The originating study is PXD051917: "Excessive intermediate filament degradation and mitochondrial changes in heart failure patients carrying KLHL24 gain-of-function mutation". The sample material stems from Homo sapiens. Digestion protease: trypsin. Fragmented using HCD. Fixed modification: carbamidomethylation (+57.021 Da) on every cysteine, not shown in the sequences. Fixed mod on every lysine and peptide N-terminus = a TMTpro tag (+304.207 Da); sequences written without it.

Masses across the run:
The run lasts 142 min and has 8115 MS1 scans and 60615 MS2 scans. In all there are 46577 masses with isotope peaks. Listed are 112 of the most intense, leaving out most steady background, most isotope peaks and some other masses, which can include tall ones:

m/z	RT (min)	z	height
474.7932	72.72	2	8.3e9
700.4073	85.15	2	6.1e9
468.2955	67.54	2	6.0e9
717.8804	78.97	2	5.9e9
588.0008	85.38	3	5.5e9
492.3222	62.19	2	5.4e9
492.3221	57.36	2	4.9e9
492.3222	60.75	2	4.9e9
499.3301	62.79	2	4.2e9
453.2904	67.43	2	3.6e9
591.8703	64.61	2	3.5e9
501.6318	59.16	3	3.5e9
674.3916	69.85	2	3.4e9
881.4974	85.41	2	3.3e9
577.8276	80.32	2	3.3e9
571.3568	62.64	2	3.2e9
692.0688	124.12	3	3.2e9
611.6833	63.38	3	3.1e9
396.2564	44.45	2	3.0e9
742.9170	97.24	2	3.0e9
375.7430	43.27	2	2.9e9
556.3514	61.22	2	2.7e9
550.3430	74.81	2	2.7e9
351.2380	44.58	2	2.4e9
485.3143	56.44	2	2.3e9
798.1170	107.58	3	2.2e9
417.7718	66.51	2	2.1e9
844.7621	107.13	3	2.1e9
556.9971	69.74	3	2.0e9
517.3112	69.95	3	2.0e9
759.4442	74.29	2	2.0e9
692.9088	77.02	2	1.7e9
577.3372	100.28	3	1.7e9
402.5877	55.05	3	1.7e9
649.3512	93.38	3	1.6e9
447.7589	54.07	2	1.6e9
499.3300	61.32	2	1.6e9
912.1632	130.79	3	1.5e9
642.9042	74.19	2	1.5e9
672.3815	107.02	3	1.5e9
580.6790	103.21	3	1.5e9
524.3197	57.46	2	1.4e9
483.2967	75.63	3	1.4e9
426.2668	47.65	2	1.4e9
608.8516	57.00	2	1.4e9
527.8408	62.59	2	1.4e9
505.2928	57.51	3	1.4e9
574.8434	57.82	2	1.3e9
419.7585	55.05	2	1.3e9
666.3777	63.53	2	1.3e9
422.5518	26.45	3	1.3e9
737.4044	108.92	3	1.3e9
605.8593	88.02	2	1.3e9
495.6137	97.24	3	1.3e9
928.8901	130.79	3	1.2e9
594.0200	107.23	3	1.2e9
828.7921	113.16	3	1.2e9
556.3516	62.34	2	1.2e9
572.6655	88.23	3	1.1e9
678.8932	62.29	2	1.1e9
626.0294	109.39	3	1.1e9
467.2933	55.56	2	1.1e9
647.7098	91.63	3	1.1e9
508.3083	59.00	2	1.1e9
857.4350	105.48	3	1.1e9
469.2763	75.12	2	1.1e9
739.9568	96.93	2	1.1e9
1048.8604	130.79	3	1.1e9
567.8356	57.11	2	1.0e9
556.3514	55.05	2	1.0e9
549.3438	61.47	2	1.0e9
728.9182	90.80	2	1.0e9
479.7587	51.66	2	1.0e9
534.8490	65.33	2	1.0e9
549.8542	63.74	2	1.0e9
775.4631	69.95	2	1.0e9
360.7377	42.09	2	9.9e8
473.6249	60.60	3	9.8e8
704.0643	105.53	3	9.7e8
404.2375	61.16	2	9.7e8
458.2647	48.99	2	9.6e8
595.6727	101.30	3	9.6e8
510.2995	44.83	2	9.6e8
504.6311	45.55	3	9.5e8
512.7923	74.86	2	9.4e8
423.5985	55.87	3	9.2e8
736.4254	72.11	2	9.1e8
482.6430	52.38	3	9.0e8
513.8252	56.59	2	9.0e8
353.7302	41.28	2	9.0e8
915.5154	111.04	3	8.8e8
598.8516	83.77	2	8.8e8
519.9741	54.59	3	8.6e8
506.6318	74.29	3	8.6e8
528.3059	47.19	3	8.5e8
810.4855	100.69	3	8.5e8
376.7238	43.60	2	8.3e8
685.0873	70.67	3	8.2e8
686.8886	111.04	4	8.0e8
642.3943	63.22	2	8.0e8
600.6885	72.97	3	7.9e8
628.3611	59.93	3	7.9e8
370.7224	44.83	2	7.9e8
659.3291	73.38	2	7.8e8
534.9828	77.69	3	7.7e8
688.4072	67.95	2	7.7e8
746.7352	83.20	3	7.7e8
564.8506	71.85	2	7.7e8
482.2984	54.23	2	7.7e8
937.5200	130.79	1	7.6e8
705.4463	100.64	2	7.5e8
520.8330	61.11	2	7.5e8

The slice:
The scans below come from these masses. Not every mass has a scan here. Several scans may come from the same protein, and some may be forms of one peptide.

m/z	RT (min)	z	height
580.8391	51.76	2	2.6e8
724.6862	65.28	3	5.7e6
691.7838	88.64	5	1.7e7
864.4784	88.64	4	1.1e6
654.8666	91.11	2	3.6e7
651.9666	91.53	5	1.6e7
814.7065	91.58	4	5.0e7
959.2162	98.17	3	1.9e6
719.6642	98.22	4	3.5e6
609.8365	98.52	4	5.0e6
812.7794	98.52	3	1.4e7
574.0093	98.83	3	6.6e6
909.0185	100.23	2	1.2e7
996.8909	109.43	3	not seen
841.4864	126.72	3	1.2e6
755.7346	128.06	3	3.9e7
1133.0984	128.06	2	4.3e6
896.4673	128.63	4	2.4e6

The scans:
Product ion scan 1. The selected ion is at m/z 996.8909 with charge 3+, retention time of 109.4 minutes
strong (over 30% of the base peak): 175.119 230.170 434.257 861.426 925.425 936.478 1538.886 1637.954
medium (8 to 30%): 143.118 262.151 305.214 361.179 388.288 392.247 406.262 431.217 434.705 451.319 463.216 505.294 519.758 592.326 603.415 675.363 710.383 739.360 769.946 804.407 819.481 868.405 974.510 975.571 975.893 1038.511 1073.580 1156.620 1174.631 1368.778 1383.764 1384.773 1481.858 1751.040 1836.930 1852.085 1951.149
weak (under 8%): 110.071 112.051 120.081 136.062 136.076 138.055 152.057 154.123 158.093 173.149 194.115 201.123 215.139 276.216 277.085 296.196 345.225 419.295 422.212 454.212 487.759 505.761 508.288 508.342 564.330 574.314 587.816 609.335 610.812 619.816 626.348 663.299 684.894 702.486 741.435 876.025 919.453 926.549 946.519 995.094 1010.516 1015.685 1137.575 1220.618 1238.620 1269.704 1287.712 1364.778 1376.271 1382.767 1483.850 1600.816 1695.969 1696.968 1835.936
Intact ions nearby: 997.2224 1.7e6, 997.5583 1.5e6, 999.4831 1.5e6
Potential peptides:
* EASM(+15.99)EGIVTIVGLKPETTYAVR (very high, 99%)
From: Neural cell adhesion molecule 1 (NCAM1, P13591)
Peak identities: 136.076: imm Y, 158.093: y1-17, 175.119: y1, 201.123: internal VT, 215.139: internal TI, 277.085: internal M(+15.99)E, 305.214: cleaved tag, 345.225: y3, 406.262: a1, 434.257: b1, 505.294: b2, 508.288: y4, 564.330: a3, 574.314: b3-18, 592.326: b3, 603.415: internal GLK, 609.335: y5, 663.299: internal PETTYA, 675.363: b4-64, 684.894: y9^2+, 702.486: internal VGLK, 710.383: y6, 739.360: b4, 741.435: y10^2+, 769.946: y11^2+, 804.407: b5-64, 819.481: y12^2+, 861.426: b6-64, 868.405: b5, 876.025: y13^2+, 919.453: y8-17, 925.425: b6, 926.549: y14^2+, 936.478: y8, 974.510: b7-64, 1010.516: a7, 1038.511: b7, 1073.580: b8-64, 1137.575: b8, 1174.631: b9-64, 1220.618: b9-18, 1238.620: b9, 1269.704: y21-17^2+, 1287.712: b10-64, 1368.778: y9, 1481.858: y10, 1538.886: y11, 1637.954: y12, 1751.040: y13, 1852.085: y14, 1951.149: y15

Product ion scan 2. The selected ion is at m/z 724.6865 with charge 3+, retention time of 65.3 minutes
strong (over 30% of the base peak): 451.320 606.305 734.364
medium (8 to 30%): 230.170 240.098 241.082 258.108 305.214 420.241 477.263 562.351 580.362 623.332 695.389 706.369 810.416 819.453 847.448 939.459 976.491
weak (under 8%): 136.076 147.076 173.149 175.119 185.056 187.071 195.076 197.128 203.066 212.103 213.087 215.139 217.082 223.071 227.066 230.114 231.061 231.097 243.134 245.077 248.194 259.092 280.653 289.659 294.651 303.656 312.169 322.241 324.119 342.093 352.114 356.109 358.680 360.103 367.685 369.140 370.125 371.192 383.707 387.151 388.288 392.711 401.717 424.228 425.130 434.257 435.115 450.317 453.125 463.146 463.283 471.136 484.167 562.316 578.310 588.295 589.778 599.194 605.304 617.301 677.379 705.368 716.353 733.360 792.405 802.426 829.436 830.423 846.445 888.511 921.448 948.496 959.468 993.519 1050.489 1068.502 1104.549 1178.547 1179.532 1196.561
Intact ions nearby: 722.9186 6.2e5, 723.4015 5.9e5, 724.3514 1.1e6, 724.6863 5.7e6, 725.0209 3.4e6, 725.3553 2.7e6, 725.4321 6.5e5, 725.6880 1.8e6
Potential peptides:
* DGEQIEQEEDDEK (very high, 99%)
From: Neural cell adhesion molecule 1 (NCAM1, P13591)
Peak identities: 187.071: internal GE, 203.066: internal DD-28, 215.139: internal IE-28, 217.082: internal ED-28, 227.066: internal ED-18, 230.114: internal EQ-28, 231.061: internal DD, 231.097: internal EE-28, 240.098: internal EQ-18, 241.082: internal EE-18, 243.134: internal IE, 245.077: internal ED, 258.108: internal EQ, 259.092: internal EE, 305.214: cleaved tag, 342.093: internal EDD-18, 360.103: internal EDD, 369.140: internal EQE-18, 371.192: internal EQI, 387.151: internal EQE, 420.241: b1, 451.320: y1, 477.263: b2, 562.351: y2-18, 578.310: a3, 580.362: y2, 588.295: b3-18, 589.778: y7-18^2+, 606.305: b3, 677.379: y3-18, 695.389: y3, 706.369: a4, 716.353: b4-18, 734.364: b4, 792.405: y4-18, 810.416: y4, 819.453: a5, 829.436: b5-18, 830.423: b5-17, 847.448: b5, 921.448: y5-18, 939.459: y5, 948.496: a6, 959.468: b6-17, 976.491: b6, 1050.489: y6-18, 1068.502: y6, 1104.549: b7, 1178.547: y7-18, 1179.532: y7-17, 1196.561: y7

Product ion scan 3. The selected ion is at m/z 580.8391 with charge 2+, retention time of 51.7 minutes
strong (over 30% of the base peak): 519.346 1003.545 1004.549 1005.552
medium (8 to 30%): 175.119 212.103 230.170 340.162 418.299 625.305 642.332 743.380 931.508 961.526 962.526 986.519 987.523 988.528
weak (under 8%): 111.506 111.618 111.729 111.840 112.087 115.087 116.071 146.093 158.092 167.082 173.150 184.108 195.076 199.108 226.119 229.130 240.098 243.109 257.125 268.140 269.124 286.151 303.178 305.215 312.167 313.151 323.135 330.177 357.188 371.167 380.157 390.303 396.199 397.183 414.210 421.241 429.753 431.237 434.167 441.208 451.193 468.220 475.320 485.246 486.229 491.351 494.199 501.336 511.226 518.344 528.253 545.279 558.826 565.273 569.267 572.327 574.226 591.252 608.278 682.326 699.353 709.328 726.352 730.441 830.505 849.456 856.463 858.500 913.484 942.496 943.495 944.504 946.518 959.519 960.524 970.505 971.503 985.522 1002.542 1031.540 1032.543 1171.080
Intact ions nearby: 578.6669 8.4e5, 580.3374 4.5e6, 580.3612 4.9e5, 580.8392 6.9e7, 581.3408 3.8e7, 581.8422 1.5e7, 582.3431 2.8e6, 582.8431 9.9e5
Potential peptides:
* LTPNQQR (very high, 99%)
From: Neural cell adhesion molecule 1 (NCAM1, P13591)
Peak identities: 112.087: imm R-17, 158.092: y1-17, 175.119: y1, 286.151: y2-17, 303.178: y2, 305.215: cleaved tag, 313.151: internal TPN, 340.162: internal PNQ, 371.167: internal NQQ, 390.303: a1, 414.210: y3-17, 418.299: b1, 431.237: y3, 441.208: internal TPNQ, 468.220: internal PNQQ, 491.351: a2, 501.336: b2-18, 519.346: b2, 528.253: y4-17, 545.279: y4, 572.327: parent-17^2+, 625.305: y5-17, 642.332: y5, 726.352: y6-17, 730.441: b4, 743.380: y6, 830.505: a5, 858.500: b5

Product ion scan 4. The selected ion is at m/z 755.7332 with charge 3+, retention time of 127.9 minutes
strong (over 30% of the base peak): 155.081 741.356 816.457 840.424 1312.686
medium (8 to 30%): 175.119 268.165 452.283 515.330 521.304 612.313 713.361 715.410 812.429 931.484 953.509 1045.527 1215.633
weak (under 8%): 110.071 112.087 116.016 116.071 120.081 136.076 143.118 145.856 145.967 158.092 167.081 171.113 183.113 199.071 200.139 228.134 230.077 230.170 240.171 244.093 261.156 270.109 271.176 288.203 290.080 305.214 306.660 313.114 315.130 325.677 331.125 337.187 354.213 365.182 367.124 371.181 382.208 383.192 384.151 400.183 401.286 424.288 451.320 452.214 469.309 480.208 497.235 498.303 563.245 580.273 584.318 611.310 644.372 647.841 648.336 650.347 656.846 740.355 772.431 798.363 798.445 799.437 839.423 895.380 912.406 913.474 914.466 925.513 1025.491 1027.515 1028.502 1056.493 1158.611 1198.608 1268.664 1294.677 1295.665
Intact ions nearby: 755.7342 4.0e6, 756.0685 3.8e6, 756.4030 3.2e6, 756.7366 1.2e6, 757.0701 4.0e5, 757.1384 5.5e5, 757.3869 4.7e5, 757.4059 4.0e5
Potential peptides:
* FCEVIPGLNDTAENLLR (very high, 99%)
From: Inositol-3-phosphate synthase 1 (ISYNA1, Q9NPH2)
Peak identities: 112.087: imm R-17, 120.081: imm F, 143.118: internal GL-28, 155.081: internal PG, 158.092: y1-17, 171.113: internal GL, 175.119: y1, 200.139: internal LN-28, 228.134: internal LN, 230.077: internal ND, 244.093: internal EN, 268.165: internal IPG, 271.176: y2-17, 288.203: y2, 290.080: internal CE, 305.214: cleaved tag, 313.114: internal NDT-18, 315.130: internal AEN, 331.125: internal NDT, 382.208: internal PGLN, 400.183: internal GLND, 401.286: y3, 424.288: a1, 452.283: b1, 497.235: internal PGLND, 498.303: y4-17, 515.330: y4, 584.318: a2, 612.313: b2, 644.372: y5, 647.841: y12-18^2+, 648.336: y12-17^2+, 656.846: y12^2+, 713.361: a3, 715.410: y6, 741.356: b3, 798.445: y7-18, 799.437: y7-17, 812.429: a4, 816.457: y7, 840.424: b4, 913.474: y8-18, 914.466: y8-17, 925.513: a5, 931.484: y8, 953.509: b5, 1027.515: y9-18, 1028.502: y9-17, 1045.527: y9, 1158.611: y10, 1198.608: y11-17, 1215.633: y11, 1294.677: y12-18, 1295.665: y12-17, 1312.686: y12

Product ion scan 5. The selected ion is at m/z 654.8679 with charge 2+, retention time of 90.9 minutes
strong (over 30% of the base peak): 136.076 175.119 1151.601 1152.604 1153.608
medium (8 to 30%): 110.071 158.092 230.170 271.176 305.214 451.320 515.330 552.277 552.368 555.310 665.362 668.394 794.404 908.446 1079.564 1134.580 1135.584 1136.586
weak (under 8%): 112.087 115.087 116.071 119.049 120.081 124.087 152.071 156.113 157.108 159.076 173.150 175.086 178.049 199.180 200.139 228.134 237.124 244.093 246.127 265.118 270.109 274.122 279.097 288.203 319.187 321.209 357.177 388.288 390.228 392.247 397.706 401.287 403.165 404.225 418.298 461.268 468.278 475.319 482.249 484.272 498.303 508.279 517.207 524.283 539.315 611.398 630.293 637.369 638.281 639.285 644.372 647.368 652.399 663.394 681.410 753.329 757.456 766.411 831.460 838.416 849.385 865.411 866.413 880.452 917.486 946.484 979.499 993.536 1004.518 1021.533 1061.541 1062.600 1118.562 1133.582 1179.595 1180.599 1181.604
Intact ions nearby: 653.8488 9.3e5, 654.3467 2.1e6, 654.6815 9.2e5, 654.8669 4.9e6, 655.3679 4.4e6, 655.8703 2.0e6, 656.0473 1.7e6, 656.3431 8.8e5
Potential peptides:
* SCIENILR (very high, 99%)
From: Inositol-3-phosphate synthase 1 (ISYNA1, Q9NPH2)
Peak identities: 112.087: imm R-17, 157.108: y1-18, 158.092: y1-17, 175.119: y1, 271.176: y2-17, 288.203: y2, 305.214: cleaved tag, 357.177: internal IEN, 392.247: b1, 401.287: y3, 403.165: internal CIE, 498.303: y4-17, 515.330: y4, 517.207: internal CIEN, 524.283: a2, 552.277: b2, 637.369: a3, 644.372: y5, 665.362: b3, 757.456: y6, 766.411: a4, 794.404: b4, 880.452: a5, 908.446: b5, 917.486: y7, 993.536: a6, 1021.533: b6

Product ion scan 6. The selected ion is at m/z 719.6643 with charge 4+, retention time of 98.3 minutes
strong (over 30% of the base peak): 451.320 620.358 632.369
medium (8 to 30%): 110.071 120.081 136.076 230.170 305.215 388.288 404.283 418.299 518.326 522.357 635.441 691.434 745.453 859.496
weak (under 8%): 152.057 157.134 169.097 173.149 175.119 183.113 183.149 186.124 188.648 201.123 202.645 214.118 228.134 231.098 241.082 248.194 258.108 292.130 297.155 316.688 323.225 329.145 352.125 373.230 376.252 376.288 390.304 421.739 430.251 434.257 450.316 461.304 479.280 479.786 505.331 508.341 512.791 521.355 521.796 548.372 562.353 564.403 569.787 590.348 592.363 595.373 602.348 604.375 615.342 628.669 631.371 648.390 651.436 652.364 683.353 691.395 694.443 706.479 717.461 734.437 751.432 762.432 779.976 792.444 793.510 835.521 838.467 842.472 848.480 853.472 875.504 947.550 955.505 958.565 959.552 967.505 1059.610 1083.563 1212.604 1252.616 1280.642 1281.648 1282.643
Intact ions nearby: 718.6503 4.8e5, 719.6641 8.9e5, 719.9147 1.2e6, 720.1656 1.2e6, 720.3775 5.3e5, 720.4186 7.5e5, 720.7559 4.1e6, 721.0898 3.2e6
Potential peptides:
* VNNLNVTEEKYQEALAK (very high, 99%)
From: Superoxide dismutase [Mn], mitochondrial (SOD2, P04179)
Peak identities: 136.076: imm Y, 305.215: cleaved tag, 329.145: internal QEA, 376.288: a1, 404.283: b1, 451.320: y1, 505.331: y2-17, 518.326: b2, 522.357: y2, 604.375: a3, 615.342: b3-17, 632.369: b3, 635.441: y3, 691.395: internal EEK, 706.479: y4, 717.461: a4, 745.453: b4, 779.976: y8^2+, 792.444: internal TEEK, 835.521: y5, 842.472: b5-17, 853.472: internal EKYQ, 859.496: b5, 875.504: b10^2+, 958.565: b6, 1059.610: b7

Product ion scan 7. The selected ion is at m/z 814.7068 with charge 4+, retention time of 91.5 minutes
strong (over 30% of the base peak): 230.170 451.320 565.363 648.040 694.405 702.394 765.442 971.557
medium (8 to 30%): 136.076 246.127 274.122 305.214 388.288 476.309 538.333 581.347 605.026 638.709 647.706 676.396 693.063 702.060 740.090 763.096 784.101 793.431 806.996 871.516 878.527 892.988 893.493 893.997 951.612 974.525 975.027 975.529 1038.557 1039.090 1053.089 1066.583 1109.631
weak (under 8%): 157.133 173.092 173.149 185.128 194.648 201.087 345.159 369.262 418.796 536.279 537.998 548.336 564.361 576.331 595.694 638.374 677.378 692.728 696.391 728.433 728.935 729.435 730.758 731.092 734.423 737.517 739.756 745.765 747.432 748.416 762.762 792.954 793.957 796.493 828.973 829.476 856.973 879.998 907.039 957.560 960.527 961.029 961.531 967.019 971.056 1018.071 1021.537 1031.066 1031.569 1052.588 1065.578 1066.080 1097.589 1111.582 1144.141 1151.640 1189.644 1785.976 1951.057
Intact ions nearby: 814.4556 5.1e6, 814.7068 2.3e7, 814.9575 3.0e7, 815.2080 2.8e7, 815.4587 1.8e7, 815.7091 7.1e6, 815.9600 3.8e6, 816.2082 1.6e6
Potential peptides:
* KVDKNDEAEYICIAENK (very high, 99%)
From: Neural cell adhesion molecule 1 (NCAM1, P13591)
Peak identities: 136.076: imm Y, 157.133: internal IA-28, 173.092: internal EA-28, 185.128: internal IA, 201.087: internal EA, 246.127: internal IC-28, 274.122: internal IC, 305.214: cleaved tag, 345.159: internal CIA, 369.262: b1^2+, 418.796: b2^2+, 451.320: y1, 476.309: b3^2+, 538.333: b6^3+, 548.336: y2-17, 565.363: y2, 581.347: b7^3+, 605.026: b8^3+, 648.040: b9^3+, 676.396: y3-18, 677.378: y3-17, 694.405: y3, 702.394: b10^3+, 737.517: b1, 740.090: b11^3+, 747.432: y4-18, 748.416: y4-17, 765.442: y4, 793.431: b12^3+, 806.996: b6^2+, 871.516: b7^2+, 878.527: y5, 907.039: b8^2+, 951.612: b3, 971.557: b9^2+, 1021.537: y6-17, 1038.557: y6, 1053.089: b10^2+, 1109.631: b11^2+, 1151.640: y7, 1189.644: b12^2+

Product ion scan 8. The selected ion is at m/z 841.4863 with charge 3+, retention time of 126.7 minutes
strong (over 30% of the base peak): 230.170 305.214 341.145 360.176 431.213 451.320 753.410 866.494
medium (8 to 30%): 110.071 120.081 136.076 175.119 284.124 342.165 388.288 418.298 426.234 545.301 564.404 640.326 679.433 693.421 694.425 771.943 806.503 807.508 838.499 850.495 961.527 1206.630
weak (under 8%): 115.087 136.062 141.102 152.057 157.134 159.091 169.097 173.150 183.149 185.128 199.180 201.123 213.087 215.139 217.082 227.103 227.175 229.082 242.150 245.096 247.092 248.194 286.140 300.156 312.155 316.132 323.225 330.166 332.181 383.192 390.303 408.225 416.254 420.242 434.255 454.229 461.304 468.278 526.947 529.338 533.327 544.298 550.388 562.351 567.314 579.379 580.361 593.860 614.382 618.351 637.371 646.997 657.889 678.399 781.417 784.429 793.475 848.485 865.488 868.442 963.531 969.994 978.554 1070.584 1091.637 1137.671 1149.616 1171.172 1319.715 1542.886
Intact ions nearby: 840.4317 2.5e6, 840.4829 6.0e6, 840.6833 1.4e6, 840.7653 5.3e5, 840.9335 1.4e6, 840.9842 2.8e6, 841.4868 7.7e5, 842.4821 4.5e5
Potential peptides: no confident match

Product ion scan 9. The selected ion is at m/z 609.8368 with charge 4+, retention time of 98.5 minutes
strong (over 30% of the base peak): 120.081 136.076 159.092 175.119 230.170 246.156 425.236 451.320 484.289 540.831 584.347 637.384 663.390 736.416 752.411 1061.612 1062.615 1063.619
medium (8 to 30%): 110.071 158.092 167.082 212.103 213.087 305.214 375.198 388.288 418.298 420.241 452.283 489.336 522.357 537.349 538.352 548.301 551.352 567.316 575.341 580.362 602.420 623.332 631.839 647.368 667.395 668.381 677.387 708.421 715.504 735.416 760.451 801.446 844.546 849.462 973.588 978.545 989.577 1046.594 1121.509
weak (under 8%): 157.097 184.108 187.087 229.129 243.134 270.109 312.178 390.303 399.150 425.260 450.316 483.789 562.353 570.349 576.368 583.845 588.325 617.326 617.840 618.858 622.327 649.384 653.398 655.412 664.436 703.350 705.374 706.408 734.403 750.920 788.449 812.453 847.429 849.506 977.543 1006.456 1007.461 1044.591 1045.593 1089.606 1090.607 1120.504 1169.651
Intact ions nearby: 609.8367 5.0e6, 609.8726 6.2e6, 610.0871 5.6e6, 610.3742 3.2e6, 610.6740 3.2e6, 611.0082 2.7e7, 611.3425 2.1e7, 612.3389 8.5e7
Potential peptides:
* DKDISWFSPN(+0.98)GEK (very high, 99%)
From: Neural cell adhesion molecule 1 (NCAM1, P13591)
Peak identities: 120.081: imm F, 159.092: imm W, 213.087: internal PN(+0.98), 270.109: internal PN(+0.98)G, 305.214: cleaved tag, 399.150: internal PN(+0.98)GE, 420.241: b1, 425.236: y5^2+, 451.320: y1, 484.289: b3^2+, 540.831: b4^2+, 562.353: y2-18, 575.341: b5-18^2+, 580.362: y2, 584.347: b5^2+, 637.384: y3, 668.381: b6-18^2+, 677.387: b6^2+, 734.403: y4-18, 750.920: b7^2+, 752.411: y4, 849.462: y5, 1063.619: b4-17

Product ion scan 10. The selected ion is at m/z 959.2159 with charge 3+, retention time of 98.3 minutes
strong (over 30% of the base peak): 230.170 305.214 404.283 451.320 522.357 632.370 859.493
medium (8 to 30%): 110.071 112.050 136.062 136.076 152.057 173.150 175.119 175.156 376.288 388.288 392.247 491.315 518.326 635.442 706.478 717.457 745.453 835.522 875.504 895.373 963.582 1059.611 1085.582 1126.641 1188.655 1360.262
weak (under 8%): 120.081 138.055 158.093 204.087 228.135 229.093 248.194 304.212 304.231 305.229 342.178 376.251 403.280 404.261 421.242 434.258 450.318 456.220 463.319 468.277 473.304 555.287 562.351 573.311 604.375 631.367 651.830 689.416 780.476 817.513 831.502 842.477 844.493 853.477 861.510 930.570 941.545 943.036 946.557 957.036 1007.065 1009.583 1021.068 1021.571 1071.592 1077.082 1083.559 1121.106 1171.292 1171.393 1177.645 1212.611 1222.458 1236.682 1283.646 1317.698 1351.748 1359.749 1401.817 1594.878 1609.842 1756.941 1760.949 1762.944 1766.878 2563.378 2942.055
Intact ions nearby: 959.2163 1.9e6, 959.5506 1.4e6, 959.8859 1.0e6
The same neutral mass as scan 6, at another charge and at about the same time. Shared peaks include that scan's b5, b7, b10^2+, y1, y2, y3, y4 and y5.
Potential peptides:
* VNNLNVTEEKYQEALAK (very high, 99%)
From: Superoxide dismutase [Mn], mitochondrial (SOD2, P04179)
Peak identities: 136.076: imm Y, 228.135: internal NL, 229.093: internal NN, 305.214: cleaved tag, 342.178: internal NNL, 376.288: a1, 404.283: b1, 451.320: y1, 456.220: internal NNLN, 518.326: b2, 522.357: y2, 562.351: internal EK, 604.375: a3, 632.370: b3, 635.442: y3, 706.478: y4, 717.457: a4, 745.453: b4, 817.513: y5-18, 831.502: a5, 835.522: y5, 842.477: b5-17, 844.493: y9^2+, 853.477: internal EKYQ, 859.493: b5, 875.504: b10^2+, 941.545: b6-17, 946.557: y6-17, 957.036: b11^2+, 963.582: y6, 1021.068: b12^2+, 1021.571: b12^2+ isotope, 1059.611: b7, 1085.582: b13^2+, 1121.106: b14^2+, 1126.641: y7, 1177.645: b15^2+, 1188.655: b8, 1236.682: y16^2+, 1317.698: b9

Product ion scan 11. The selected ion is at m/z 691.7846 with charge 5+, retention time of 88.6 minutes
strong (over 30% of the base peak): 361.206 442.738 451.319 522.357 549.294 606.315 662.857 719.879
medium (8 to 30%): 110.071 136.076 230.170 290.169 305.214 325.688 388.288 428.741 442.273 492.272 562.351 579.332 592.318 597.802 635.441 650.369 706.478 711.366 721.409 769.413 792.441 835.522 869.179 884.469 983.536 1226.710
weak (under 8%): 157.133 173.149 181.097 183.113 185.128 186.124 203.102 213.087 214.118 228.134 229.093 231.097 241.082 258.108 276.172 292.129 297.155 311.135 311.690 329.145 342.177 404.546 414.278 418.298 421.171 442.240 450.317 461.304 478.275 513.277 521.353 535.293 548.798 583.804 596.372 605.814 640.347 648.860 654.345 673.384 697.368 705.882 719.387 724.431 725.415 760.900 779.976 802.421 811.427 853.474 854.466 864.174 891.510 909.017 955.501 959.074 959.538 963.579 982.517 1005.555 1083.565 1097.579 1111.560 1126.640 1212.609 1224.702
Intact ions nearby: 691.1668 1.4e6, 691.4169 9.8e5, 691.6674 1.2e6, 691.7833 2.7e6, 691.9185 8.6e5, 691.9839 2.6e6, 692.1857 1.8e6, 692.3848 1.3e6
Against scan 6, this peptide measures about 579.26 Da heavier. The peaks in common include scan 6's y1, y2, y3, y4, y5 and y8^2+. Shifted by that mass: that scan's b1 to 983.536 (b6 here), b2 to 1097.579 (b7 here).
Potential peptides:
* HHAAYVNNLNVTEEKYQEALAK (very high, 99%)
From: Superoxide dismutase [Mn], mitochondrial (SOD2, P04179)
Peak identities: 110.071: imm H, 136.076: imm Y, 157.133: internal AL-28, 185.128: internal AL, 186.124: internal VN-28, 203.102: internal TE-28, 213.087: internal TE-18, 214.118: internal VN, 228.134: internal NL, 229.093: internal NN, 231.097: internal TE, 258.108: internal QE, 290.169: b2^2+, 292.129: internal YQ, 305.214: cleaved tag, 311.135: internal QEA-18, 325.688: b3^2+, 329.145: internal QEA, 342.177: internal NNL, 361.206: b4^2+, 404.546: b8^3+, 414.278: a1, 421.171: internal YQE, 442.240: b9^3+, 442.273: b1, 442.738: b5^2+, 451.319: y1, 492.272: b6^2+, 513.277: b11^3+, 522.357: y2, 549.294: b7^2+, 562.351: internal EK, 579.332: b2, 596.372: internal KY, 597.802: b8-17^2+, 606.315: b8^2+, 635.441: y3, 650.369: b3, 654.345: b9-17^2+, 662.857: b9^2+, 706.478: y4, 711.366: b10-17^2+, 719.879: b10^2+, 721.409: b4, 724.431: internal KYQ, 725.415: internal EKY, 760.900: b11-17^2+, 769.413: b11^2+, 779.976: y8^2+, 792.441: internal TEEK, 811.427: b12-17^2+, 835.522: y5, 853.474: internal EKYQ, 884.469: b5, 909.017: y10^2+, 959.538: y11^2+, 963.579: y6, 983.536: b6, 1097.579: b7, 1126.640: y7

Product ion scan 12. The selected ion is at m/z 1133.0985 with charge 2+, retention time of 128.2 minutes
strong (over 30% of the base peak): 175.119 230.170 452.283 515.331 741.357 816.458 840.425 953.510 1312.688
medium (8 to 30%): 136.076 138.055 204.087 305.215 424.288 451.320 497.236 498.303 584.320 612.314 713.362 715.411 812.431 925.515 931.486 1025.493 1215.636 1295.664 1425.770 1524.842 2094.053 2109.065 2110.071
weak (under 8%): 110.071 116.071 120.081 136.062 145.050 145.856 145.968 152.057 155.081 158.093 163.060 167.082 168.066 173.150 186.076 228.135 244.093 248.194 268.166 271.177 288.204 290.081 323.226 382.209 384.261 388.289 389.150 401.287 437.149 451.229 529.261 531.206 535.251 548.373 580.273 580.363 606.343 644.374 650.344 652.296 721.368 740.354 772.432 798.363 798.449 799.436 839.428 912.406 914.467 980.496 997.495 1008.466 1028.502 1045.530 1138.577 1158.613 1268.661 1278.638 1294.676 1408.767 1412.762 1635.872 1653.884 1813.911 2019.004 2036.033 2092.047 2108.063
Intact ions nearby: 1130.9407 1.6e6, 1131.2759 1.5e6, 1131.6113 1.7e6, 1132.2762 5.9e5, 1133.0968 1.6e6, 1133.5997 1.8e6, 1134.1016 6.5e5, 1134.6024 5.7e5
The same neutral mass as scan 4, at another charge and at about the same time. Shared peaks include that scan's y5, y6, y7, y8, y9, y10, y11 and y12.
Potential peptides:
* FCEVIPGLNDTAENLLR (very high, 99%)
From: Inositol-3-phosphate synthase 1 (ISYNA1, Q9NPH2)
Peak identities: 120.081: imm F, 155.081: internal PG, 158.093: y1-17, 175.119: y1, 228.135: internal LN, 244.093: internal EN, 268.166: internal IPG, 271.177: y2-17, 288.204: y2, 290.081: internal CE, 305.215: cleaved tag, 382.209: internal PGLN, 384.261: y3-17, 389.150: internal CEV, 401.287: y3, 424.288: a1, 452.283: b1, 497.236: internal PGLND, 498.303: y4-17, 515.331: y4, 584.320: a2, 612.314: b2, 644.374: y5, 713.362: a3, 715.411: y6, 741.357: b3, 798.449: y7-18, 799.436: y7-17, 812.431: a4, 816.458: y7, 840.425: b4, 914.467: y8-17, 925.515: a5, 931.486: y8, 953.510: b5, 1028.502: y9-17, 1045.530: y9, 1158.613: y10, 1215.636: y11, 1294.676: y12-18, 1295.664: y12-17, 1312.688: y12, 1425.770: y13, 1524.842: y14, 1635.872: y15-18, 1653.884: y15, 1813.911: y16

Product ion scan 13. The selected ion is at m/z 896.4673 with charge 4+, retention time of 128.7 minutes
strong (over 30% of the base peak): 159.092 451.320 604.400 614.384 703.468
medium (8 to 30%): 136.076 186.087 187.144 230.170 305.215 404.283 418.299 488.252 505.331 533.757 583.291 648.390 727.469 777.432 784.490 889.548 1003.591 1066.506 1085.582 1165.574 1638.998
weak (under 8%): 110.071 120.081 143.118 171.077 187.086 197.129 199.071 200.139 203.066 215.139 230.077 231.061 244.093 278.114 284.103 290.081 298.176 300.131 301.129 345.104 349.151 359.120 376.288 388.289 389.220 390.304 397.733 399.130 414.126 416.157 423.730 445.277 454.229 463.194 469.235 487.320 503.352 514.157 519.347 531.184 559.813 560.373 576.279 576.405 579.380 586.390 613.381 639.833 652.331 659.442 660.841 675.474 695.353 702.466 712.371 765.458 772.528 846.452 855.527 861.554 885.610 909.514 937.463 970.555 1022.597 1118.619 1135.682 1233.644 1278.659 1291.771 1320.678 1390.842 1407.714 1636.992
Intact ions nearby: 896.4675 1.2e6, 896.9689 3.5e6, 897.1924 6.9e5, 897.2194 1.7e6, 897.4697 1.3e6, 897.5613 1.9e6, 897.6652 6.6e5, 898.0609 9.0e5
Potential peptides:
* ISVVWNDDSSSTLTIYNANIDDAGIYK (very high, 99%)
From: Neural cell adhesion molecule 1 (NCAM1, P13591)
Peak identities: 136.076: imm Y, 159.092: imm W, 186.087: internal NA, 187.144: internal TL-28, 197.129: internal TL-18, 203.066: internal DS, 215.139: internal TL, 230.077: internal ND, 231.061: internal DD, 244.093: internal DAG, 278.114: internal YN, 300.131: internal NAN, 301.129: internal WN, 305.215: cleaved tag, 345.104: internal NDD, 349.151: internal YNA, 359.120: internal DDAG, 390.304: a1, 416.157: internal WND, 418.299: b1, 451.320: y1, 463.194: internal YNAN, 487.320: b2-18, 505.331: b2, 531.184: internal WNDD, 576.405: a3, 586.390: b3-18, 604.400: b3, 614.384: y2, 675.474: a4, 703.468: b4, 727.469: y3, 784.490: y4, 855.527: y5, 861.554: a5, 889.548: b5, 970.555: y6, 1003.591: b6, 1085.582: y7, 1118.619: b7, 1233.644: b8, 1320.678: b9, 1407.714: b10

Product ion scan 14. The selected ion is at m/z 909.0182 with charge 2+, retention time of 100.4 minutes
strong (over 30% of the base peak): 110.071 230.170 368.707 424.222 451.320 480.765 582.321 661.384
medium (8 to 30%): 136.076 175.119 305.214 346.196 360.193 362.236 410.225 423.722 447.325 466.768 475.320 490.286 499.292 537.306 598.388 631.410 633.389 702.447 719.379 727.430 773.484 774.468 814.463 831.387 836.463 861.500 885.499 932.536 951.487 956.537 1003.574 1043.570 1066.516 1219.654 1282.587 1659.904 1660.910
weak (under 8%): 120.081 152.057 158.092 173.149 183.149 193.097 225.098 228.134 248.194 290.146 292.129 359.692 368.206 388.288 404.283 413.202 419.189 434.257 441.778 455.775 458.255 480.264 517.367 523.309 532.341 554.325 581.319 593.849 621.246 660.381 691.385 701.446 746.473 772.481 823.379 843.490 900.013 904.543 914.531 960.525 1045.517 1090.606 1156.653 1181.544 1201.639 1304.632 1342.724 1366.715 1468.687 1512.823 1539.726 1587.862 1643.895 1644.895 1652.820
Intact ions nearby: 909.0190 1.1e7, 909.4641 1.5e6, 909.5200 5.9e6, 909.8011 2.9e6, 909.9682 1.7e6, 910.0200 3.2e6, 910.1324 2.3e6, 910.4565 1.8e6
Potential peptides:
* GLGEISAASEFK (very high, 99%)
From: Neural cell adhesion molecule 1 (NCAM1, P13591)
Peak identities: 120.081: imm F, 305.214: cleaved tag, 362.236: b1, 447.325: a2, 451.320: y1, 475.320: b2, 532.341: b3, 598.388: y2, 633.389: a4, 661.384: b4, 727.430: y3, 746.473: a5, 774.468: b5, 814.463: y4, 843.490: b6-18, 861.500: b6, 885.499: y5, 900.013: parent-18^2+, 904.543: a7, 914.531: b7-18, 932.536: b7, 956.537: y6, 1003.574: b8, 1043.570: y7, 1090.606: b9, 1156.653: y8, 1201.639: b10-18, 1219.654: b10, 1342.724: y10, 1366.715: b11
Further peaks fit a co-eluting peptide: GGYHQLIIASVTDDDATVYQVR (3+), giving 175.119: y1, 582.321: b3, 719.379: b4, 836.463: y7, 951.487: y8, 960.525: b6, 1066.516: y9, 1181.544: y10, 1282.587: y11, 1468.687: y13, 1539.726: y14, 1652.820: y15, 1659.904: b13

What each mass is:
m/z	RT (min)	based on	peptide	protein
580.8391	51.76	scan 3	LTPNQQR	NCAM1
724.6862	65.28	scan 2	DGEQIEQEEDDEK	NCAM1
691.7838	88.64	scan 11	HHAAYVNNLNVTEEKYQEALAK	SOD2
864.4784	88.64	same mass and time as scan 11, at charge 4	HHAAYVNNLNVTEEKYQEALAK	SOD2
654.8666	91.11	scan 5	SCIENILR	ISYNA1
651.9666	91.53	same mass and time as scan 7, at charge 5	KVDKNDEAEYICIAENK	NCAM1
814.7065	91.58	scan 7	KVDKNDEAEYICIAENK	NCAM1
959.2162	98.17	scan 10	VNNLNVTEEKYQEALAK	SOD2
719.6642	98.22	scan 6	VNNLNVTEEKYQEALAK	SOD2
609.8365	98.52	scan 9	DKDISWFSPN(+0.98)GEK	NCAM1
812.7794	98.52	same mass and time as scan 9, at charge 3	DKDISWFSPN(+0.98)GEK	NCAM1
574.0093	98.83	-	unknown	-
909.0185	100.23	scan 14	GLGEISAASEFK	NCAM1
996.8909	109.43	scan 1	EASM(+15.99)EGIVTIVGLKPETTYAVR	NCAM1
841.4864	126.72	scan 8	unknown	-
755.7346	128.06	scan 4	FCEVIPGLNDTAENLLR	ISYNA1
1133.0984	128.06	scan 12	FCEVIPGLNDTAENLLR	ISYNA1
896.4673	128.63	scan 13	ISVVWNDDSSSTLTIYNANIDDAGIYK	NCAM1

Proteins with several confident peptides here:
- Scans 1, 2, 3, 7, 9, 13 and 14: 7 peptides of Neural cell adhesion molecule 1 (NCAM1, P13591). These scans cover residues 49-95, 250-262, 276-292, 564-585 and 593-604 of its 858 residues.
- Scans 4, 5 and 12: 2 peptides of Inositol-3-phosphate synthase 1 (ISYNA1, Q9NPH2). These scans cover residues 234-250 and 484-491 of its 558 residues.
- Scans 6, 10 and 11: 2 peptides of Superoxide dismutase [Mn], mitochondrial (SOD2, P04179). These scans cover residues 54-75 of its 222 residues.